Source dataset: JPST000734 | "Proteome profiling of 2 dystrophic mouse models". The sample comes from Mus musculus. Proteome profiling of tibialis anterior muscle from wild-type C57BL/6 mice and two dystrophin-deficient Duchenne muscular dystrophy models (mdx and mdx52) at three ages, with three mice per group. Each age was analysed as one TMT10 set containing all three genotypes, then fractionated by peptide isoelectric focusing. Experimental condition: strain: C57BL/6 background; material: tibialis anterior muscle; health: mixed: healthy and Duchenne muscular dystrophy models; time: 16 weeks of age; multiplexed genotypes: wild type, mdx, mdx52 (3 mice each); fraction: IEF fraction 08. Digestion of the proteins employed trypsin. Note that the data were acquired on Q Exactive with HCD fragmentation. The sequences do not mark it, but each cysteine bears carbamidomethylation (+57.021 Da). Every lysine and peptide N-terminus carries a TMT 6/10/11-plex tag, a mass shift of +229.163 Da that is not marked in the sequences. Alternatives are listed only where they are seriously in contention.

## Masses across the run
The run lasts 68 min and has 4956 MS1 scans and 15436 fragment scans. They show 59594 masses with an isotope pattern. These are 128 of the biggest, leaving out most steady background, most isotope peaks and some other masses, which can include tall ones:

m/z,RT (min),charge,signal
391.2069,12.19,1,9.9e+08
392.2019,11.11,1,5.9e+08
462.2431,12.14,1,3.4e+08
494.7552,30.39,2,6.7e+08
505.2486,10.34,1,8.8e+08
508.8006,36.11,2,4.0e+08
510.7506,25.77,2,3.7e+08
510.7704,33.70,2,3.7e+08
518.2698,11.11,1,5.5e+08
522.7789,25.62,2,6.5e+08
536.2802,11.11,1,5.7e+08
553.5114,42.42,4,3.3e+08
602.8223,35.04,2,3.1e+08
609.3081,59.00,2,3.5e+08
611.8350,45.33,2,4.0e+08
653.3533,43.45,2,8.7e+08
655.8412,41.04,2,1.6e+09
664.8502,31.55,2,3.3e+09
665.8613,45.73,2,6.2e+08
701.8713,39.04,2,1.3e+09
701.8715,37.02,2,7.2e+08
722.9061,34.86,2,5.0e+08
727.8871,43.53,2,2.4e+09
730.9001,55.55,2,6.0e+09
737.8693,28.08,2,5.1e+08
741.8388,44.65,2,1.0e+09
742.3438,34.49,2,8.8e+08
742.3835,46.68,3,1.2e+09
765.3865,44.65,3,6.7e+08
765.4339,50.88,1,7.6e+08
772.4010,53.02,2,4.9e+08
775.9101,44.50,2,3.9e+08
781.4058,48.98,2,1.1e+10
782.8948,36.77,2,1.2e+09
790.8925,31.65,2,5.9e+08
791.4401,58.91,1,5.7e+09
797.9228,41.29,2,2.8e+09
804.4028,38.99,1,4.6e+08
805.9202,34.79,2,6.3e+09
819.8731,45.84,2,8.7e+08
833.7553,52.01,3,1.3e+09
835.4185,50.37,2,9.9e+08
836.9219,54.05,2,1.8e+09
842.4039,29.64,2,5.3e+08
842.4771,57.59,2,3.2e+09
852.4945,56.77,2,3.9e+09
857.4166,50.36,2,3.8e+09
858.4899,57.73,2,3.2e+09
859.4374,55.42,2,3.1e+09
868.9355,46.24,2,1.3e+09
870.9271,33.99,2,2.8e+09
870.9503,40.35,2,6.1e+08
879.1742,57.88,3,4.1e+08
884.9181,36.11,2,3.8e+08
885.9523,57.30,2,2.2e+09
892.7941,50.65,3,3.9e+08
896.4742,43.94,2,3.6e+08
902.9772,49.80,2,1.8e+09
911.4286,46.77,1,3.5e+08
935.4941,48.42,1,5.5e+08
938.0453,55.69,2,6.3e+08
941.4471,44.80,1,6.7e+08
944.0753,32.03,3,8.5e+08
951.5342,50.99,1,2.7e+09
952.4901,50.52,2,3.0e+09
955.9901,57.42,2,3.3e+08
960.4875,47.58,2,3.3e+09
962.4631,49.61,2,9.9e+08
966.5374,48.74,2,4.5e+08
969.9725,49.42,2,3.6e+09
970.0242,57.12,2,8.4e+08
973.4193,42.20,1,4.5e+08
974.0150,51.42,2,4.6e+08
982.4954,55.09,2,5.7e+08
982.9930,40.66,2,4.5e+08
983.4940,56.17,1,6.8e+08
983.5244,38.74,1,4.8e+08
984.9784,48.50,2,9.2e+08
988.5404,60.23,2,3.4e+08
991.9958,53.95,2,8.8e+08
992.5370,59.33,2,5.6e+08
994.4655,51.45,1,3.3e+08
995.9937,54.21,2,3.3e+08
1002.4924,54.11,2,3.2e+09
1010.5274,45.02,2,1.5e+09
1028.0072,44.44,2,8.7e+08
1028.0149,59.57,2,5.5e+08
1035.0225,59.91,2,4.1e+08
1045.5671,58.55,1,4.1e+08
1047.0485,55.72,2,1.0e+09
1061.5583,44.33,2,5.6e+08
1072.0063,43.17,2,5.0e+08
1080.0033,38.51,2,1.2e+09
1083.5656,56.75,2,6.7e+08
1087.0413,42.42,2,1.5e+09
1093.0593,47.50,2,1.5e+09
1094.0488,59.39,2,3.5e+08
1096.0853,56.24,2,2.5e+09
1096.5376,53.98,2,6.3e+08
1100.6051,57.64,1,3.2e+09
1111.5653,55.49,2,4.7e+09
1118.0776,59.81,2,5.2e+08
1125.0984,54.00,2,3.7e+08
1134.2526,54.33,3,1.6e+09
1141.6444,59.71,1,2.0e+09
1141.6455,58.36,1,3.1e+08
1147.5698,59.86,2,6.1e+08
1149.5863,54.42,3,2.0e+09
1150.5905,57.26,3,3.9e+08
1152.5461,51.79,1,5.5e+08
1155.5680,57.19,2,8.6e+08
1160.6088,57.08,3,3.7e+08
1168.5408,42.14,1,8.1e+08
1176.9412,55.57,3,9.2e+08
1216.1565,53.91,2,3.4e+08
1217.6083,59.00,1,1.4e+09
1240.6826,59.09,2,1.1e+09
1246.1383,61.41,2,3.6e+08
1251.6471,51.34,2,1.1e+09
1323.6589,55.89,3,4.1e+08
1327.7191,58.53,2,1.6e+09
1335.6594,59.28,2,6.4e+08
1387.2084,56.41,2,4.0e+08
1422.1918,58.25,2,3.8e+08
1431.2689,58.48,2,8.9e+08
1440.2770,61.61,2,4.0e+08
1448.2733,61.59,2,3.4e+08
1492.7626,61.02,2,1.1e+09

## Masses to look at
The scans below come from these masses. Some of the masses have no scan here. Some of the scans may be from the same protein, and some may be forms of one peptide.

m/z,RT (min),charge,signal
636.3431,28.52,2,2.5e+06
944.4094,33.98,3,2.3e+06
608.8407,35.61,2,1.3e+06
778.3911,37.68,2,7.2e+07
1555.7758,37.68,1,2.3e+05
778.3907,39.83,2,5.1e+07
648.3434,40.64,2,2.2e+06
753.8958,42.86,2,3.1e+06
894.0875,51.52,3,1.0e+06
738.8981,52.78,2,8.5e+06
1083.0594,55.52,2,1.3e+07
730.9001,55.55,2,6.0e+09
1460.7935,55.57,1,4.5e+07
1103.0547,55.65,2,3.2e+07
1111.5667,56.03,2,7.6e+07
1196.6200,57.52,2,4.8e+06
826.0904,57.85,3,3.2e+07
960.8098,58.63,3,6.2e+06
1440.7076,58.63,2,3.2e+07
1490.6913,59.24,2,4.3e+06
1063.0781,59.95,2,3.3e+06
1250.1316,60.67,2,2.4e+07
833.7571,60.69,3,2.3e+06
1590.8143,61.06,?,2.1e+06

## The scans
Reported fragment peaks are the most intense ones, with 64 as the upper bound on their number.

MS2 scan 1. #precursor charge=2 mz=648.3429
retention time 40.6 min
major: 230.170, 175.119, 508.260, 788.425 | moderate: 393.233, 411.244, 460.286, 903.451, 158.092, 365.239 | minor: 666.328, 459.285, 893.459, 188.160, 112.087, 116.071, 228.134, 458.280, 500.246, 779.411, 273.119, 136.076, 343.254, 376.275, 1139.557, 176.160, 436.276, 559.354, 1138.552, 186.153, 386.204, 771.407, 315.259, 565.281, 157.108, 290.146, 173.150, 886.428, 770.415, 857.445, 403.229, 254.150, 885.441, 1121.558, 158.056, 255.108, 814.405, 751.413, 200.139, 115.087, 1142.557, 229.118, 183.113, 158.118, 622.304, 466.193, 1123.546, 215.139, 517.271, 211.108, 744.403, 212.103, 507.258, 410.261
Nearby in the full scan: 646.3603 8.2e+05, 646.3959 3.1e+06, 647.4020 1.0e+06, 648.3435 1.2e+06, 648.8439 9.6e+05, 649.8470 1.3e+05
Fragment ions: 175.119 y1 +R | 290.146 y2 +D | 403.229 y3 +L | 517.271 y4 +N | 788.425 y7 +GTL | 903.451 y8 +N[+0.9840] | 393.233 b1 +Y | 508.260 b2 +N[+0.9840] | 565.281 b3 +G | 666.328 b4 +T | 779.411 b5 +L | 893.459 b6 +N | 1121.558 b8 +LD | 157.108 y1-H2O | 158.092 y1-NH3 | 273.119 y2-NH3 | 386.204 y3-NH3 | 500.246 y4-NH3 | 770.415 y7-H2O | 885.441 y8-H2O | 886.428 y8-NH3 | 365.239 a1 | 751.413 a5 | 200.139 int. LN-CO | 215.139 int. TL | 228.134 int. LN | 229.118 int. LD | 112.087 Imm-R-NH3 | 136.076 Imm-Y | 230.170 intact tag
Rank 1: YN[+0.9840]GTLNLDR, probability 99%

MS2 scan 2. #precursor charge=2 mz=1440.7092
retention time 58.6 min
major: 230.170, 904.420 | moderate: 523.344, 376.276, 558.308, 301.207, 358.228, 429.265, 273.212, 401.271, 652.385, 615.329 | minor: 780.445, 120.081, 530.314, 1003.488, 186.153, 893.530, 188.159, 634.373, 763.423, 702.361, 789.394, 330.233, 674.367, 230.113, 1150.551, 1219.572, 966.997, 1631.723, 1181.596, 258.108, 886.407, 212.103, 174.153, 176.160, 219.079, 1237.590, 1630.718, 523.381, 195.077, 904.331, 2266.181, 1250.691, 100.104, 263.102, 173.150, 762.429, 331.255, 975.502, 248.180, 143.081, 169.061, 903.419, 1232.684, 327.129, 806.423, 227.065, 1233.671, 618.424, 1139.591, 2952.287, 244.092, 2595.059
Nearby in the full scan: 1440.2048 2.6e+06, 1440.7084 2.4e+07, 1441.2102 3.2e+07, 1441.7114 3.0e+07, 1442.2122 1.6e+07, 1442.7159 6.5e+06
Fragment ions: 376.276 y1 +K | 523.344 y2 +F | 652.385 y3 +E | 780.445 y4 +Q | 893.530 y5 +I | 1250.691 y8 +QTQ | 301.207 b1 +A | 358.228 b2 +G | 429.265 b3 +A | 558.308 b4 +E | 615.329 b5 +G | 702.361 b6 +S | 789.394 b7 +S | 904.420 b8 +N[+0.9840] | 1003.488 b9 +V | 1150.551 b10 +F | 1237.590 b11 +S | 1630.718 b14 +MFD | 634.373 y3-H2O | 762.429 y4-H2O | 763.423 y4-NH3 | 1232.684 y8-H2O | 1233.671 y8-NH3 | 886.407 b8-H2O | 1219.572 b11-H2O | 273.212 a1 | 330.233 a2 | 401.271 a3 | 530.314 a4 | 674.367 a6 | 212.103 int. QT-H2O | 219.079 int. SM | 230.113 int. QT | 244.092 int. DQ | 258.108 int. QE | 263.102 int. FD | 120.081 Imm-F | 230.170 intact tag | 1631.723 b14 iso1
Rank 1: AGAEGSSN[+0.9840]VFSMFDQTQIQEFK, probability 99%

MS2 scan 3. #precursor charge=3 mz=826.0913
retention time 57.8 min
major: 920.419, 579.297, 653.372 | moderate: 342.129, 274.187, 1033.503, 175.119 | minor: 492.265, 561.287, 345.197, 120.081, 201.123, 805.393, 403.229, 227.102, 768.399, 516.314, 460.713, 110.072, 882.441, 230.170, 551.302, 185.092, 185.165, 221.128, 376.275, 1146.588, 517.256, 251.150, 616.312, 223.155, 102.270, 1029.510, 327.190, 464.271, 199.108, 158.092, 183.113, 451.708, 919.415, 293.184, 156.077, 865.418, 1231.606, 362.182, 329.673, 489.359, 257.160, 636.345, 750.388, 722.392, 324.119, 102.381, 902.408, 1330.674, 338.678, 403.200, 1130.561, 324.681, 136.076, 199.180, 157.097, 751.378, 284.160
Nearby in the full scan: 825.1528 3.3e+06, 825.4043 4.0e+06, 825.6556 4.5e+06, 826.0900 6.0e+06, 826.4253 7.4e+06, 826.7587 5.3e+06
Fragment ions: 175.119 y1 +R | 274.187 y2 +V | 403.229 y3 +E | 516.314 y4 +I | 653.372 y5 +H | 327.190 y5^2 | 768.399 y6 +N[+0.9840] | 882.441 y7 +N | 1029.510 y8 +F | 1130.561 y9 +T | 1231.606 y10 +T | 616.312 y10^2 | 1330.674 y11 +V | 345.197 b1 +D | 492.265 b2 +F | 579.297 b3 +S | 805.393 b5 +PE | 920.419 b6 +D | 1033.503 b7 +I | 1146.588 b8 +I | 158.092 y1-NH3 | 257.160 y2-NH3 | 636.345 y5-NH3 | 750.388 y6-H2O | 751.378 y6-NH3 | 865.418 y7-NH3 | 561.287 b3-H2O | 902.408 b6-H2O | 464.271 a2 | 551.302 a3 | 157.097 int. SP-CO | 183.113 int. VT-H2O | 185.092 int. SP | 199.108 int. PE-CO | 201.123 int. VT | 223.155 int. HI-CO | 227.102 int. PE | 251.150 int. HI | 324.119 int. PED-H2O | 342.129 int. PED | 110.072 Imm-H | 120.081 Imm-F | 230.170 intact tag
Rank 1: DFSPEDIIVTTFNN[+0.9840]HIEVR, probability 99%

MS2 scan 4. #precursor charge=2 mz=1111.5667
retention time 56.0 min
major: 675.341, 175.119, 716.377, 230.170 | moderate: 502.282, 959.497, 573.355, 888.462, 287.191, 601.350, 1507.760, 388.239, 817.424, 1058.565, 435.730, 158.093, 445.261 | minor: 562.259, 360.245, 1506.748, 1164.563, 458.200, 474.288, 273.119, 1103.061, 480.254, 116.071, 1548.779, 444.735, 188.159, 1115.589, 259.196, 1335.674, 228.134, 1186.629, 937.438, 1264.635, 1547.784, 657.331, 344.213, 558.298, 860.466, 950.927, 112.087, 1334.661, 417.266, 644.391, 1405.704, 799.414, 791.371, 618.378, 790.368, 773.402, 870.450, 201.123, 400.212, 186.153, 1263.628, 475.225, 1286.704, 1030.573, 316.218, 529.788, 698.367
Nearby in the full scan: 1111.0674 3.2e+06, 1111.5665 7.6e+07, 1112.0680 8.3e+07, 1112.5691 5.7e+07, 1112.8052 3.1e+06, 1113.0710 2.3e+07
Fragment ions: 175.119 y1 +R | 475.225 y4 +NAD | 562.259 y5 +S | 675.341 y6 +I | 790.368 y7 +D | 937.438 y8 +F | 1164.563 y11 +GAV | 1263.628 y12 +V | 1334.661 y13 +A | 1405.704 y14 +A | 1506.748 y15 +T | 287.191 b1 +G | 388.239 b2 +T | 445.261 b3 +G | 502.282 b4 +G | 601.350 b5 +V | 716.377 b6 +D | 817.424 b7 +T | 888.462 b8 +A | 959.497 b9 +A | 1058.565 b10 +V | 1115.589 b11 +G | 1186.629 b12 +A | 1547.784 b15 +VFD | 158.093 y1-NH3 | 273.119 y2-NH3 | 458.200 y4-NH3 | 657.331 y6-H2O | 698.367 b6-H2O | 799.414 b7-H2O | 870.450 b8-H2O | 259.196 a1 | 360.245 a2 | 417.266 a3 | 474.288 a4 | 573.355 a5 | 860.466 a8 | 1030.573 a10 | 1103.061 p-NH3^2 | 201.123 int. IS | 228.134 int. AVG | 112.087 Imm-R-NH3 | 230.170 intact tag | 791.371 y7 iso1 | 1335.674 y13 iso1 | 1507.760 y15 iso1 | 1548.779 b15 iso1
Rank 1: GTGGVDTAAVGAVFDISNADR, probability 99%

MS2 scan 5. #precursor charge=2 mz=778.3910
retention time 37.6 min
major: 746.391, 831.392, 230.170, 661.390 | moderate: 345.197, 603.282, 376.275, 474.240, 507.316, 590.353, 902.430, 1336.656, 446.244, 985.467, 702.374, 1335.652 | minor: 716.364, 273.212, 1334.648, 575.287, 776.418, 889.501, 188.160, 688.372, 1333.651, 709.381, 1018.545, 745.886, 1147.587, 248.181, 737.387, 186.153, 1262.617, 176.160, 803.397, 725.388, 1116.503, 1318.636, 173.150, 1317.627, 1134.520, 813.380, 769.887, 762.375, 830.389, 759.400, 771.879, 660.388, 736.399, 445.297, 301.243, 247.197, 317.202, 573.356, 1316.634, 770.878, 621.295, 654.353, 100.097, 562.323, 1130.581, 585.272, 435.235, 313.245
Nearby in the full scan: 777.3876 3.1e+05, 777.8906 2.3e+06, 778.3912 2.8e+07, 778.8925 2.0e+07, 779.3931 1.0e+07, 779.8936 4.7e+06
Fragment ions: 376.275 y1 +K | 507.316 y2 +M | 654.353 y3 +M[+15.9949] | 725.388 y4 +A | 345.197 b1 +N[+0.9840] | 474.240 b2 +E | 603.282 b3 +E | 716.364 b4 +L | 831.392 b5 +D | 902.430 b6 +A | 590.353 y3-CH4SO | 661.390 y4-CH4SO | 776.418 y5-CH4SO | 889.501 y6-CH4SO | 1018.545 y7-CH4SO | 1147.587 y8-CH4SO | 585.272 b3-H2O | 813.380 b5-H2O | 985.467 b7-CH4SO | 1116.503 b8-CH4SO | 317.202 a1 | 446.244 a2 | 575.287 a3 | 688.372 a4 | 803.397 a5 | 746.391 p-CH4SO^2 | 230.170 intact tag
Rank 1: N[+0.9840]EELDAM[+15.9949]MK, probability 99%

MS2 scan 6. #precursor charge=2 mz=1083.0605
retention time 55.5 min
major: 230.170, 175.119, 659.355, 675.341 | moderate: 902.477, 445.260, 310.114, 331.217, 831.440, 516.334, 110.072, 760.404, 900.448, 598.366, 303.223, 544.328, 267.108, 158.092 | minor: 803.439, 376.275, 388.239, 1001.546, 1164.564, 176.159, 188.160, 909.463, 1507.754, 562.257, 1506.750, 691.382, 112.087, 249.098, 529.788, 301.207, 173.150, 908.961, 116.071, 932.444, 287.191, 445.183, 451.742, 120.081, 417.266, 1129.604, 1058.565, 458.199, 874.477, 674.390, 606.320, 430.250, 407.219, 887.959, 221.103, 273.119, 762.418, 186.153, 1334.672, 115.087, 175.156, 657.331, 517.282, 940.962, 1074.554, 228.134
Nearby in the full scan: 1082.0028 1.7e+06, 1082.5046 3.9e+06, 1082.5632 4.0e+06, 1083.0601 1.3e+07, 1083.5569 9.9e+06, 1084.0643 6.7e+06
Against scan 4, the neutral mass is about 57.01 Da lighter. Shared peaks include scan 4's y1, y5, y6, y11, y13 and y15. Shifted by that mass: that scan's b2 to 331.217 (b1 here), b3 to 388.239 (b2 here), b4 to 445.260 (b3 here), b5 to 544.328 (b4 here), b6 to 659.355 (b5 here).
Fragment ions: 175.119 y1 +R | 562.257 y5 | 675.341 y6 +I | 1164.564 y11 | 1334.672 y13 +AV | 1506.750 y15 +TA | 331.217 b1 +T | 388.239 b2 +G | 445.260 b3 +G | 544.328 b4 +V | 659.355 b5 +D | 760.404 b6 +T | 831.440 b7 +A | 902.477 b8 +A | 1001.546 b9 +V | 1058.565 b10 +G | 1129.604 b11 +A | 158.092 y1-NH3 | 273.119 y2-NH3 | 458.199 y4-NH3 | 657.331 y6-H2O | 303.223 a1 | 417.266 a3 | 516.334 a4 | 874.477 a8 | 228.134 int. AVG | 112.087 Imm-R-NH3 | 120.081 Imm-F | 230.170 intact tag | 1507.754 y15 iso1
Rank 1: TGGVDTAAVGAVFDISNADR, probability 90%

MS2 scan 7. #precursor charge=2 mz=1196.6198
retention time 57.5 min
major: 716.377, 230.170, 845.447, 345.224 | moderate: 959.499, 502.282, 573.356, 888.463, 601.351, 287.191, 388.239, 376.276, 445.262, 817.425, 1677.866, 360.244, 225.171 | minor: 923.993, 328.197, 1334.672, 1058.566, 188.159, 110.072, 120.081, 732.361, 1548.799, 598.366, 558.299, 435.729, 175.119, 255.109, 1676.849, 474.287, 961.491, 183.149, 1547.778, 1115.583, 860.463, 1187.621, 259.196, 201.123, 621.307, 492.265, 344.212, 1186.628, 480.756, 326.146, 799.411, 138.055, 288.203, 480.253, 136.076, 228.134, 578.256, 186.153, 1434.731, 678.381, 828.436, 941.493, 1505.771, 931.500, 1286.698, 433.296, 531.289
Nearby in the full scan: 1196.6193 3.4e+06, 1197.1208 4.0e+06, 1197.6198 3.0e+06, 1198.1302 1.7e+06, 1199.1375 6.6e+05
Relative to scan 4, this peptide measures about 170.11 Da heavier. Recurring here: scan 4's b6, b7, b8, b9, b10, b11, b12 and b15. Shifted by that mass: scan 4's y1 to 345.224 (y3 here), y5 to 732.361 (y7 here), y6 to 845.447 (y8 here), y11 to 1334.672 (y13 here), y15 to 1676.849 (y17 here).
Fragment ions: 345.224 y3 +RLG | 531.289 y5 +AD | 732.361 y7 +SN | 845.447 y8 +I | 1334.672 y13 | 1676.849 y17 | 287.191 b1 +G | 388.239 b2 +T | 445.262 b3 +G | 502.282 b4 +G | 601.351 b5 +V | 716.377 b6 +D | 817.425 b7 +T | 888.463 b8 +A | 959.499 b9 +A | 1058.566 b10 +V | 1115.583 b11 +G | 1186.628 b12 +A | 1547.778 b15 +VFD | 328.197 y3-NH3 | 799.411 b7-H2O | 941.493 b9-H2O | 259.196 a1 | 360.244 a2 | 474.287 a4 | 573.356 a5 | 860.463 a8 | 931.500 a9 | 1187.621 p-H2O^2 | 201.123 int. IS | 228.134 int. AVG | 120.081 Imm-F | 230.170 intact tag | 1677.866 y17 iso1
Rank 1: GTGGVDTAAVGAVFDISNADRLG, probability 99%

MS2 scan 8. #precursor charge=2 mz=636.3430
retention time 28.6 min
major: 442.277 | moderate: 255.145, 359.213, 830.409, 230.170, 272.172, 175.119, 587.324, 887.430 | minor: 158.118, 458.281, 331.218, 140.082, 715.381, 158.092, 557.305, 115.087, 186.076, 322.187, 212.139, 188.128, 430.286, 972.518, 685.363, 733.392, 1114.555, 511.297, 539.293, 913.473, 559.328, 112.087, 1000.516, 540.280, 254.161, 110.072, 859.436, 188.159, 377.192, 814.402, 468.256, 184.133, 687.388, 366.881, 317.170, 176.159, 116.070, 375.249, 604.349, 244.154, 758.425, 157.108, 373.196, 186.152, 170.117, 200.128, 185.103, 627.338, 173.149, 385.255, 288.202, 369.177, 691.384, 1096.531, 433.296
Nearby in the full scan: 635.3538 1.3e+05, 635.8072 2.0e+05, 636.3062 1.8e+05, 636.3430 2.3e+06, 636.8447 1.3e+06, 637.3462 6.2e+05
Fragment ions: 175.119 y1 +R | 288.202 y2 +L | 442.277 y4 +PG | 557.305 y5 +D | 685.363 y6 +Q | 814.402 y7 +Q[+0.9840] | 913.473 y8 +V | 359.213 b1 +E | 458.281 b2 +V | 587.324 b3 +Q[+0.9840] | 715.381 b4 +Q | 830.409 b5 +D | 157.108 y1-H2O | 158.092 y1-NH3 | 539.293 y5-H2O | 540.280 y5-NH3 | 331.218 a1 | 430.286 a2 | 559.328 a3 | 687.388 a4 | 627.338 p-H2O^2 | 112.087 Imm-R-NH3 | 230.170 intact tag
Rank 1: EVQ[+0.9840]QDPGLR, probability 75%

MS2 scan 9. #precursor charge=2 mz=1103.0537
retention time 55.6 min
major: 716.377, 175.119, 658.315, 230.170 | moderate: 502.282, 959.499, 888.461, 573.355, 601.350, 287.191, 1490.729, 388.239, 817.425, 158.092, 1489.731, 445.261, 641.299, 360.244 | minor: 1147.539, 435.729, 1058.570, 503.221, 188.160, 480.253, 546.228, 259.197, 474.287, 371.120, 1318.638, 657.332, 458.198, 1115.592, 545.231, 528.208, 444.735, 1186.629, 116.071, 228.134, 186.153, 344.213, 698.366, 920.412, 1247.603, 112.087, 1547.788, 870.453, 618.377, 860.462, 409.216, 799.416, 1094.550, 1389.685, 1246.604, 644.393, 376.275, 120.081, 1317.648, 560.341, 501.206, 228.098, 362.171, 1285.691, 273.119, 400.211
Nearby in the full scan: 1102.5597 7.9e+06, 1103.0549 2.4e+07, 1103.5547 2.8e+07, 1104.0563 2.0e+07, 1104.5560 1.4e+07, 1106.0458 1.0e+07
Compared with scan 4, this peptide measures about 17.03 Da lighter. The peaks in common include that scan's b7, b8, b9, b10, b11, b12, b15 and y1. Shifted by that mass: that scan's y4 to 458.198, y5 to 545.231, y6 to 658.315, y8 to 920.412, y11 to 1147.539.
Fragment ions: 175.119 y1 +R | 458.198 y4 +N[-17.0265]AD | 545.231 y5 +S | 658.315 y6 +I | 920.412 y8 +FD | 1147.539 y11 +GAV | 1246.604 y12 +V | 1317.648 y13 +A | 1489.731 y15 +TA | 287.191 b1 +G | 388.239 b2 +T | 445.261 b3 +G | 502.282 b4 +G | 601.350 b5 +V | 716.377 b6 +D | 817.425 b7 +T | 888.461 b8 +A | 959.499 b9 +A | 1058.570 b10 +V | 1115.592 b11 +G | 1186.629 b12 +A | 1285.691 b13 +V | 1547.788 b15 +FD | 158.092 y1-NH3 | 273.119 y2-NH3 | 528.208 y5-NH3 | 698.366 b6-H2O | 799.416 b7-H2O | 870.453 b8-H2O | 259.197 a1 | 360.244 a2 | 474.287 a4 | 573.355 a5 | 860.462 a8 | 228.134 int. AVG | 362.171 int. VFD | 371.120 int. SN[-17.0265]AD | 112.087 Imm-R-NH3 | 120.081 Imm-F | 230.170 intact tag | 1247.603 y12 iso1 | 1490.729 y15 iso1
Rank 1: GTGGVDTAAVGAVFDISN[-17.0265]ADR, probability 60%

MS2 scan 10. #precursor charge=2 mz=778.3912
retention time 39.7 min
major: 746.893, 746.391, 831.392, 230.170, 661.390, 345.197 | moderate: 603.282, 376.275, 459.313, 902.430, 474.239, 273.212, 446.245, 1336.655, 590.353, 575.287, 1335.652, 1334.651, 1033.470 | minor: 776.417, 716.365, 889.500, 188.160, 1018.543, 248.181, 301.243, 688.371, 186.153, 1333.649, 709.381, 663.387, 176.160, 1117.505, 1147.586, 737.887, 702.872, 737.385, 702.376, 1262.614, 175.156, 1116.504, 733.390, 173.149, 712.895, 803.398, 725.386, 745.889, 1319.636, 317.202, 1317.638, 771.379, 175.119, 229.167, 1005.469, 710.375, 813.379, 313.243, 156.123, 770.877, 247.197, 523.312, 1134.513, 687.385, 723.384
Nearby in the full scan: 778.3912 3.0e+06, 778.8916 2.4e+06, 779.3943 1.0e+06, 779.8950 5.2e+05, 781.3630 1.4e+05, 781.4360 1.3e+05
Same precursor as scan 5, but 2 min later. A modification may sit on another residue here, which would move the fragments between the two sites. Shared peaks include scan 5's b1, b2, b3, b4, b5, b6, y1 and y4.
Fragment ions: 376.275 y1 +K | 523.312 y2 +M[+15.9949] | 725.386 y4 +AM | 345.197 b1 +N[+0.9840] | 474.239 b2 +E | 603.282 b3 +E | 716.365 b4 +L | 831.392 b5 +D | 902.430 b6 +A | 1033.470 b7 +M | 459.313 y2-CH4SO | 590.353 y3-CH4SO | 661.390 y4-CH4SO | 776.417 y5-CH4SO | 889.500 y6-CH4SO | 1018.543 y7-CH4SO | 1147.586 y8-CH4SO | 813.379 b5-H2O | 1116.504 b8-CH4SO | 317.202 a1 | 446.245 a2 | 575.287 a3 | 688.371 a4 | 803.398 a5 | 1005.469 a7 | 746.391 p-CH4SO^2 | 230.170 intact tag | 746.893 p-CH4SO^2 iso1 | 1117.505 b8-CH4SO iso1
Rank 1: N[+0.9840]EELDAMM[+15.9949]K, probability 99%

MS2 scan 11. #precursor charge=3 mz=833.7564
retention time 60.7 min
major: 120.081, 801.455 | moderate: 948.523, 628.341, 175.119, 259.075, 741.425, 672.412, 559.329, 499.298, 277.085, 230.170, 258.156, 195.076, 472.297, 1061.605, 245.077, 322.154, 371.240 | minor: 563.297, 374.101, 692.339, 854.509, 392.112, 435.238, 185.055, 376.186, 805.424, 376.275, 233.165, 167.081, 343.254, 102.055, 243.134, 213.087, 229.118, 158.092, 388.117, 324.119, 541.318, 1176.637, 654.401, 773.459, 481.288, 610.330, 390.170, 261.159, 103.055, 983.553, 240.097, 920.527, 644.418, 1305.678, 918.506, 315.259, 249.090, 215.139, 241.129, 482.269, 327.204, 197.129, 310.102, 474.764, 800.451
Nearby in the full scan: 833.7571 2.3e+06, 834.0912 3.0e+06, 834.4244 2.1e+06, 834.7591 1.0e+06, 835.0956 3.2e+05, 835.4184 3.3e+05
Fragment ions: 175.119 y1 +R | 322.154 y2 +M[+15.9949] | 435.238 y3 +L | 563.297 y4 +Q | 692.339 y5 +E | 805.424 y6 +L | 918.506 y7 +L | 343.254 b1 +I | 472.297 b2 +E | 559.329 b3 +S | 672.412 b4 +L | 801.455 b5 +E | 948.523 b6 +F | 1061.605 b7 +L | 1176.637 b8 +D | 1305.678 b9 +E | 158.092 y1-NH3 | 258.156 y2-CH4SO | 371.240 y3-CH4SO | 499.298 y4-CH4SO | 628.341 y5-CH4SO | 741.425 y6-CH4SO | 854.509 y7-CH4SO | 983.553 y8-CH4SO | 541.318 b3-H2O | 654.401 b4-H2O | 315.259 a1 | 644.418 a4 | 773.459 a5 | 920.527 a6 | 215.139 int. LE-CO | 229.118 int. LD | 233.165 int. FL-CO | 243.134 int. LE | 245.077 int. DE | 249.090 int. EM[+15.9949]-CO | 259.075 int. EM[+15.9949]-H2O | 261.159 int. FL | 277.085 int. EM[+15.9949] | 374.101 int. DEM[+15.9949]-H2O | 376.186 int. FLD | 390.170 int. M[+15.9949]EL | 392.112 int. DEM[+15.9949] | 102.055 Imm-E | 120.081 Imm-F | 230.170 intact tag
Rank 1: IESLEFLDEM[+15.9949]ELLEQLM[+15.9949]R, probability 99%

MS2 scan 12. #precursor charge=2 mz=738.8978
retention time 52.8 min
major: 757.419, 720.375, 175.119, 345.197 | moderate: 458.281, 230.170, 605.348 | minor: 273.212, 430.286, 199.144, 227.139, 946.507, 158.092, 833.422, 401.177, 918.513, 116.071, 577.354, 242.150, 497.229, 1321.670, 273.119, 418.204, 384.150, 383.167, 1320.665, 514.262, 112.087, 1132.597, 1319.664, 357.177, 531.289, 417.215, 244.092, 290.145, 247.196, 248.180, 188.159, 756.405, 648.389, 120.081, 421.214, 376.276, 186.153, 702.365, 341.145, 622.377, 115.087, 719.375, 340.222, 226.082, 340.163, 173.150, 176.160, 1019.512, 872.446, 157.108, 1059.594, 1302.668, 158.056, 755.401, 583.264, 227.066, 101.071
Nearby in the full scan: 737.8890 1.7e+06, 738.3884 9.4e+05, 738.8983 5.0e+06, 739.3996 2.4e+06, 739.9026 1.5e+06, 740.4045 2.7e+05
Fragment ions: 175.119 y1 +R | 290.145 y2 +D | 418.204 y3 +Q | 531.289 y4 +I | 757.419 y6 +P[+15.9949]I | 872.446 y7 +D | 1019.512 y8 +F | 1132.597 y9 +L | 345.197 b1 +D | 458.281 b2 +L | 605.348 b3 +F | 720.375 b4 +D | 833.422 b5 +P[+15.9949] | 946.507 b6 +I | 1059.594 b7 +I | 1302.668 b9 +QD | 157.108 y1-H2O | 158.092 y1-NH3 | 273.119 y2-NH3 | 401.177 y3-NH3 | 514.262 y4-NH3 | 702.365 b4-H2O | 430.286 a2 | 577.354 a3 | 918.513 a6 | 199.144 int. P[+15.9949]I-CO | 227.139 int. P[+15.9949]I | 242.150 int. IQ | 244.092 int. QD | 340.222 int. P[+15.9949]II | 357.177 int. IQD | 101.071 Imm-Q | 112.087 Imm-R-NH3 | 120.081 Imm-F | 230.170 intact tag
Rank 1: DLFDP[+15.9949]IIQDR, probability 90%

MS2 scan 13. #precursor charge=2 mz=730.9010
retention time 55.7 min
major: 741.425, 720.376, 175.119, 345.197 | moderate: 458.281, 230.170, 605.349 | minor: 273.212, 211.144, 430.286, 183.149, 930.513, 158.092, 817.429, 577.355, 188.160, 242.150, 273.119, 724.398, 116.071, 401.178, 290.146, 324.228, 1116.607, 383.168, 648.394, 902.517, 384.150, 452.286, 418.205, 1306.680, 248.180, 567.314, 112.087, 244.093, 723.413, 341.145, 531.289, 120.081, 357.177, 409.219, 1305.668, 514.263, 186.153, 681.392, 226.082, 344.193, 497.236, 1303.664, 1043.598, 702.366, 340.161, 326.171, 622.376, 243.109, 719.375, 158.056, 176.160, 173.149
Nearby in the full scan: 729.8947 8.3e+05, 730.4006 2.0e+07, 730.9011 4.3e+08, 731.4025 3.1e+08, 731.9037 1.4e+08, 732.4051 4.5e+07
Relative to scan 12, this peptide measures about 15.99 Da lighter. Recurring here: scan 12's b1, b2, b3, b4, y1, y2, y3 and y4. Moved by the same mass: that scan's b5 to 817.429, b6 to 930.513, b7 to 1043.598, y6 to 741.425, y9 to 1116.607.
Fragment ions: 175.119 y1 +R | 290.146 y2 +D | 418.205 y3 +Q | 531.289 y4 +I | 741.425 y6 +PI | 1116.607 y9 +LFD | 345.197 b1 +D | 458.281 b2 +L | 605.349 b3 +F | 720.376 b4 +D | 817.429 b5 +P | 930.513 b6 +I | 1043.598 b7 +I | 158.092 y1-NH3 | 273.119 y2-NH3 | 401.178 y3-NH3 | 514.263 y4-NH3 | 723.413 y6-H2O | 724.398 y6-NH3 | 702.366 b4-H2O | 430.286 a2 | 577.355 a3 | 902.517 a6 | 183.149 int. PI-CO | 211.144 int. PI | 242.150 int. IQ | 244.093 int. QD | 324.228 int. PII | 326.171 int. DPI | 357.177 int. IQD | 452.286 int. PIIQ | 567.314 int. PIIQD | 112.087 Imm-R-NH3 | 120.081 Imm-F | 230.170 intact tag
Rank 1: DLFDPIIQDR, probability 99%

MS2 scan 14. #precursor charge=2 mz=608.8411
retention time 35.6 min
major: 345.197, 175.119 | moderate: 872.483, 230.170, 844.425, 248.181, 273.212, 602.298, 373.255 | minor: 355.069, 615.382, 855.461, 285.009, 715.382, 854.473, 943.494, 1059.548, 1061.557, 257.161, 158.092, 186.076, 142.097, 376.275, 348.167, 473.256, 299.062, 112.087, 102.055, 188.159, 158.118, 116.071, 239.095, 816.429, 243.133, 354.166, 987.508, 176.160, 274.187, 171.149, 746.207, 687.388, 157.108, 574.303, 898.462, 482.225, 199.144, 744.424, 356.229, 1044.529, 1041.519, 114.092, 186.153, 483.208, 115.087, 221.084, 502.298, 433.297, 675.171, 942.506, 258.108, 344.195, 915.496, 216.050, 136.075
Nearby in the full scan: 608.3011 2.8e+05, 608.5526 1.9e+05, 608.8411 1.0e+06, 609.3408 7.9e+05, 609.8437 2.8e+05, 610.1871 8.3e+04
Fragment ions: 175.119 y1 +R | 274.187 y2 +V | 373.255 y3 +V | 502.298 y4 +E | 615.382 y5 +L | 744.424 y6 +E | 872.483 y7 +Q | 345.197 b1 +N[+0.9840] | 473.256 b2 +Q | 602.298 b3 +E | 715.382 b4 +L | 844.425 b5 +E | 943.494 b6 +V | 157.108 y1-H2O | 158.092 y1-NH3 | 257.161 y2-NH3 | 356.229 y3-NH3 | 854.473 y7-H2O | 855.461 y7-NH3 | 574.303 a3 | 687.388 a4 | 816.429 a5 | 915.496 a6 | 171.149 int. VV-CO | 199.144 int. VV | 243.133 int. EL | 258.108 int. QE | 102.055 Imm-E | 112.087 Imm-R-NH3 | 230.170 intact tag
Rank 1: N[+0.9840]QELEVVR, probability 99%

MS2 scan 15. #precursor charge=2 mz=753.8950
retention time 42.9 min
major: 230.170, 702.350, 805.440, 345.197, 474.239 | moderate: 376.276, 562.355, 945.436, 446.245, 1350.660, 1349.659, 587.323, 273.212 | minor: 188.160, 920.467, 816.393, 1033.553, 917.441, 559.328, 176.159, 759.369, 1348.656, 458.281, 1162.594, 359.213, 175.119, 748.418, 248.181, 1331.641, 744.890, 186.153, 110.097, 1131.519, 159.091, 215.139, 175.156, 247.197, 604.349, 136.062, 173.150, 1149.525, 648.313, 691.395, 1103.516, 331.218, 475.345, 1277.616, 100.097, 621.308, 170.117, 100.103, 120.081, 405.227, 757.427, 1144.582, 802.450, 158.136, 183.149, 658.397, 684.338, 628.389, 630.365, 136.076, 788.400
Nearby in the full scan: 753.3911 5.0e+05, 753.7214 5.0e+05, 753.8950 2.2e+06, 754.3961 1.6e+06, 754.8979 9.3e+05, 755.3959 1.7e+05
Fragment ions: 376.276 y1 +K | 562.355 y2 +W | 691.395 y3 +E | 748.418 y4 +G | 805.440 y5 +G | 920.467 y6 +D | 1033.553 y7 +L | 1162.594 y8 +E | 345.197 b1 +D | 474.239 b2 +E | 587.323 b3 +L | 702.350 b4 +D | 759.369 b5 +G | 816.393 b6 +G | 945.436 b7 +E | 1131.519 b8 +W | 1144.582 y8-H2O | 684.338 b4-H2O | 446.245 a2 | 559.328 a3 | 788.400 a6 | 917.441 a7 | 1103.516 a8 | 744.890 p-H2O^2 | 159.091 Imm-W | 230.170 intact tag
Rank 1: DELDGGEWK, probability 99%

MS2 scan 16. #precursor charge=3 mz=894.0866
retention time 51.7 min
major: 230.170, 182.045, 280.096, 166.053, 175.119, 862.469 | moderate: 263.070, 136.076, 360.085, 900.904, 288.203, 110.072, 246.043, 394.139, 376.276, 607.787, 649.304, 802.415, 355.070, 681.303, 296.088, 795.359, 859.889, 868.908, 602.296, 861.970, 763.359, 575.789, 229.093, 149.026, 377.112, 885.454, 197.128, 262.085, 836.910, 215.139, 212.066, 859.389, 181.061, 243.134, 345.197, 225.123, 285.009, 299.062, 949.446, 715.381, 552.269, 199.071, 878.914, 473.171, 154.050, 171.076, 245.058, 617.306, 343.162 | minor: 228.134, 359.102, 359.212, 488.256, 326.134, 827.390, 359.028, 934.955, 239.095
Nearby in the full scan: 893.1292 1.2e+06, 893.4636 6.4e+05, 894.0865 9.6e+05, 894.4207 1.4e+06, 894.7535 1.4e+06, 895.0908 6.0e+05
Fragment ions: 166.053 y1 +M[+15.9949] | 280.096 y2 +N | 394.139 y3 +N | 359.212 b1 +E | 488.256 b2 +E | 602.296 b3 +N | 715.381 b4 +L | 802.415 b5 +S | 681.303 b9^2 | 795.359 b11^2 +LD | 859.389 b12^2 +Q | 262.085 y2-H2O | 263.070 y2-NH3 | 377.112 y3-NH3 | 900.904 b13-H2O^2 | 110.072 Imm-H | 230.170 intact tag | 859.889 b12^2 iso1
Rank 1: EENLSM[+31.9898]HQMLDQTLLELNNM[+15.9949], probability 70% or EENLSMHQM[+31.9898]LDQTLLELNNM[+15.9949], probability 20%
These differ only in where the modification sits.

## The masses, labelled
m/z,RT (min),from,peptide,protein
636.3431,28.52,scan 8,EVQ[+0.9840]QDPGLR (uncertain),-
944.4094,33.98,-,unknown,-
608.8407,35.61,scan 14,N[+0.9840]QELEVVR,Dctn1
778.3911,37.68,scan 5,N[+0.9840]EELDAM[+15.9949]MK,Myl11
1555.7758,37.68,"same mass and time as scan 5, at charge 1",N[+0.9840]EELDAM[+15.9949]MK,Myl11
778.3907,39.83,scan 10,N[+0.9840]EELDAMM[+15.9949]K,Myl11
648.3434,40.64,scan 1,YN[+0.9840]GTLNLDR,Fasn
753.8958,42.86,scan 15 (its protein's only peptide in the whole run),DELDGGEWK,Itga7 (rests on one peptide)
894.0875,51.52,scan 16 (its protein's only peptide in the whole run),EENLSM[+31.9898]HQMLDQTLLELNNM[+15.9949] (site uncertain),Tpm1 (or a close relative) (rests on one peptide)
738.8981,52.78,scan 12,DLFDP[+15.9949]IIQDR,Ckm
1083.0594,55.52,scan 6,TGGVDTAAVGAVFDISNADR,Ckm
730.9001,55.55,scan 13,DLFDPIIQDR,Ckm
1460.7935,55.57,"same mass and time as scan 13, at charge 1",DLFDPIIQDR,Ckm
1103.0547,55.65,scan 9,GTGGVDTAAVGAVFDISN[-17.0265]ADR (uncertain),"Ckm, if the peptide is right"
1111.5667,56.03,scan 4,GTGGVDTAAVGAVFDISNADR,Ckm
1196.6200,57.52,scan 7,GTGGVDTAAVGAVFDISNADRLG,Ckm
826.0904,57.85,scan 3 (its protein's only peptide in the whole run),DFSPEDIIVTTFNN[+0.9840]HIEVR,Hspb7 (rests on one peptide)
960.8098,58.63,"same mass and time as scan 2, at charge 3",AGAEGSSN[+0.9840]VFSMFDQTQIQEFK,Myl11
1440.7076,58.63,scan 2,AGAEGSSN[+0.9840]VFSMFDQTQIQEFK,Myl11
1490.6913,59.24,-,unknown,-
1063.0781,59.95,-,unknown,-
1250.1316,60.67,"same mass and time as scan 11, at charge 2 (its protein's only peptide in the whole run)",IESLEFLDEM[+15.9949]ELLEQLM[+15.9949]R,Lcmt1 (rests on one peptide)
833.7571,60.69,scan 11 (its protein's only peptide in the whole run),IESLEFLDEM[+15.9949]ELLEQLM[+15.9949]R,Lcmt1 (rests on one peptide)
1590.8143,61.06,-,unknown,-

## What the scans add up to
- Scans 2, 5 and 10: 2 peptides of Myosin regulatory light chain 11 (Myl11, P97457). These scans cover residues 10-31 and 64-72 of its 169 residues.
- Scans 4, 6, 7, 12 and 13: 4 peptides of Creatine kinase M-type (Ckm, P07310). These scans cover residues 87-96 and 321-343 of its 381 residues. Scan 9 may belong here too.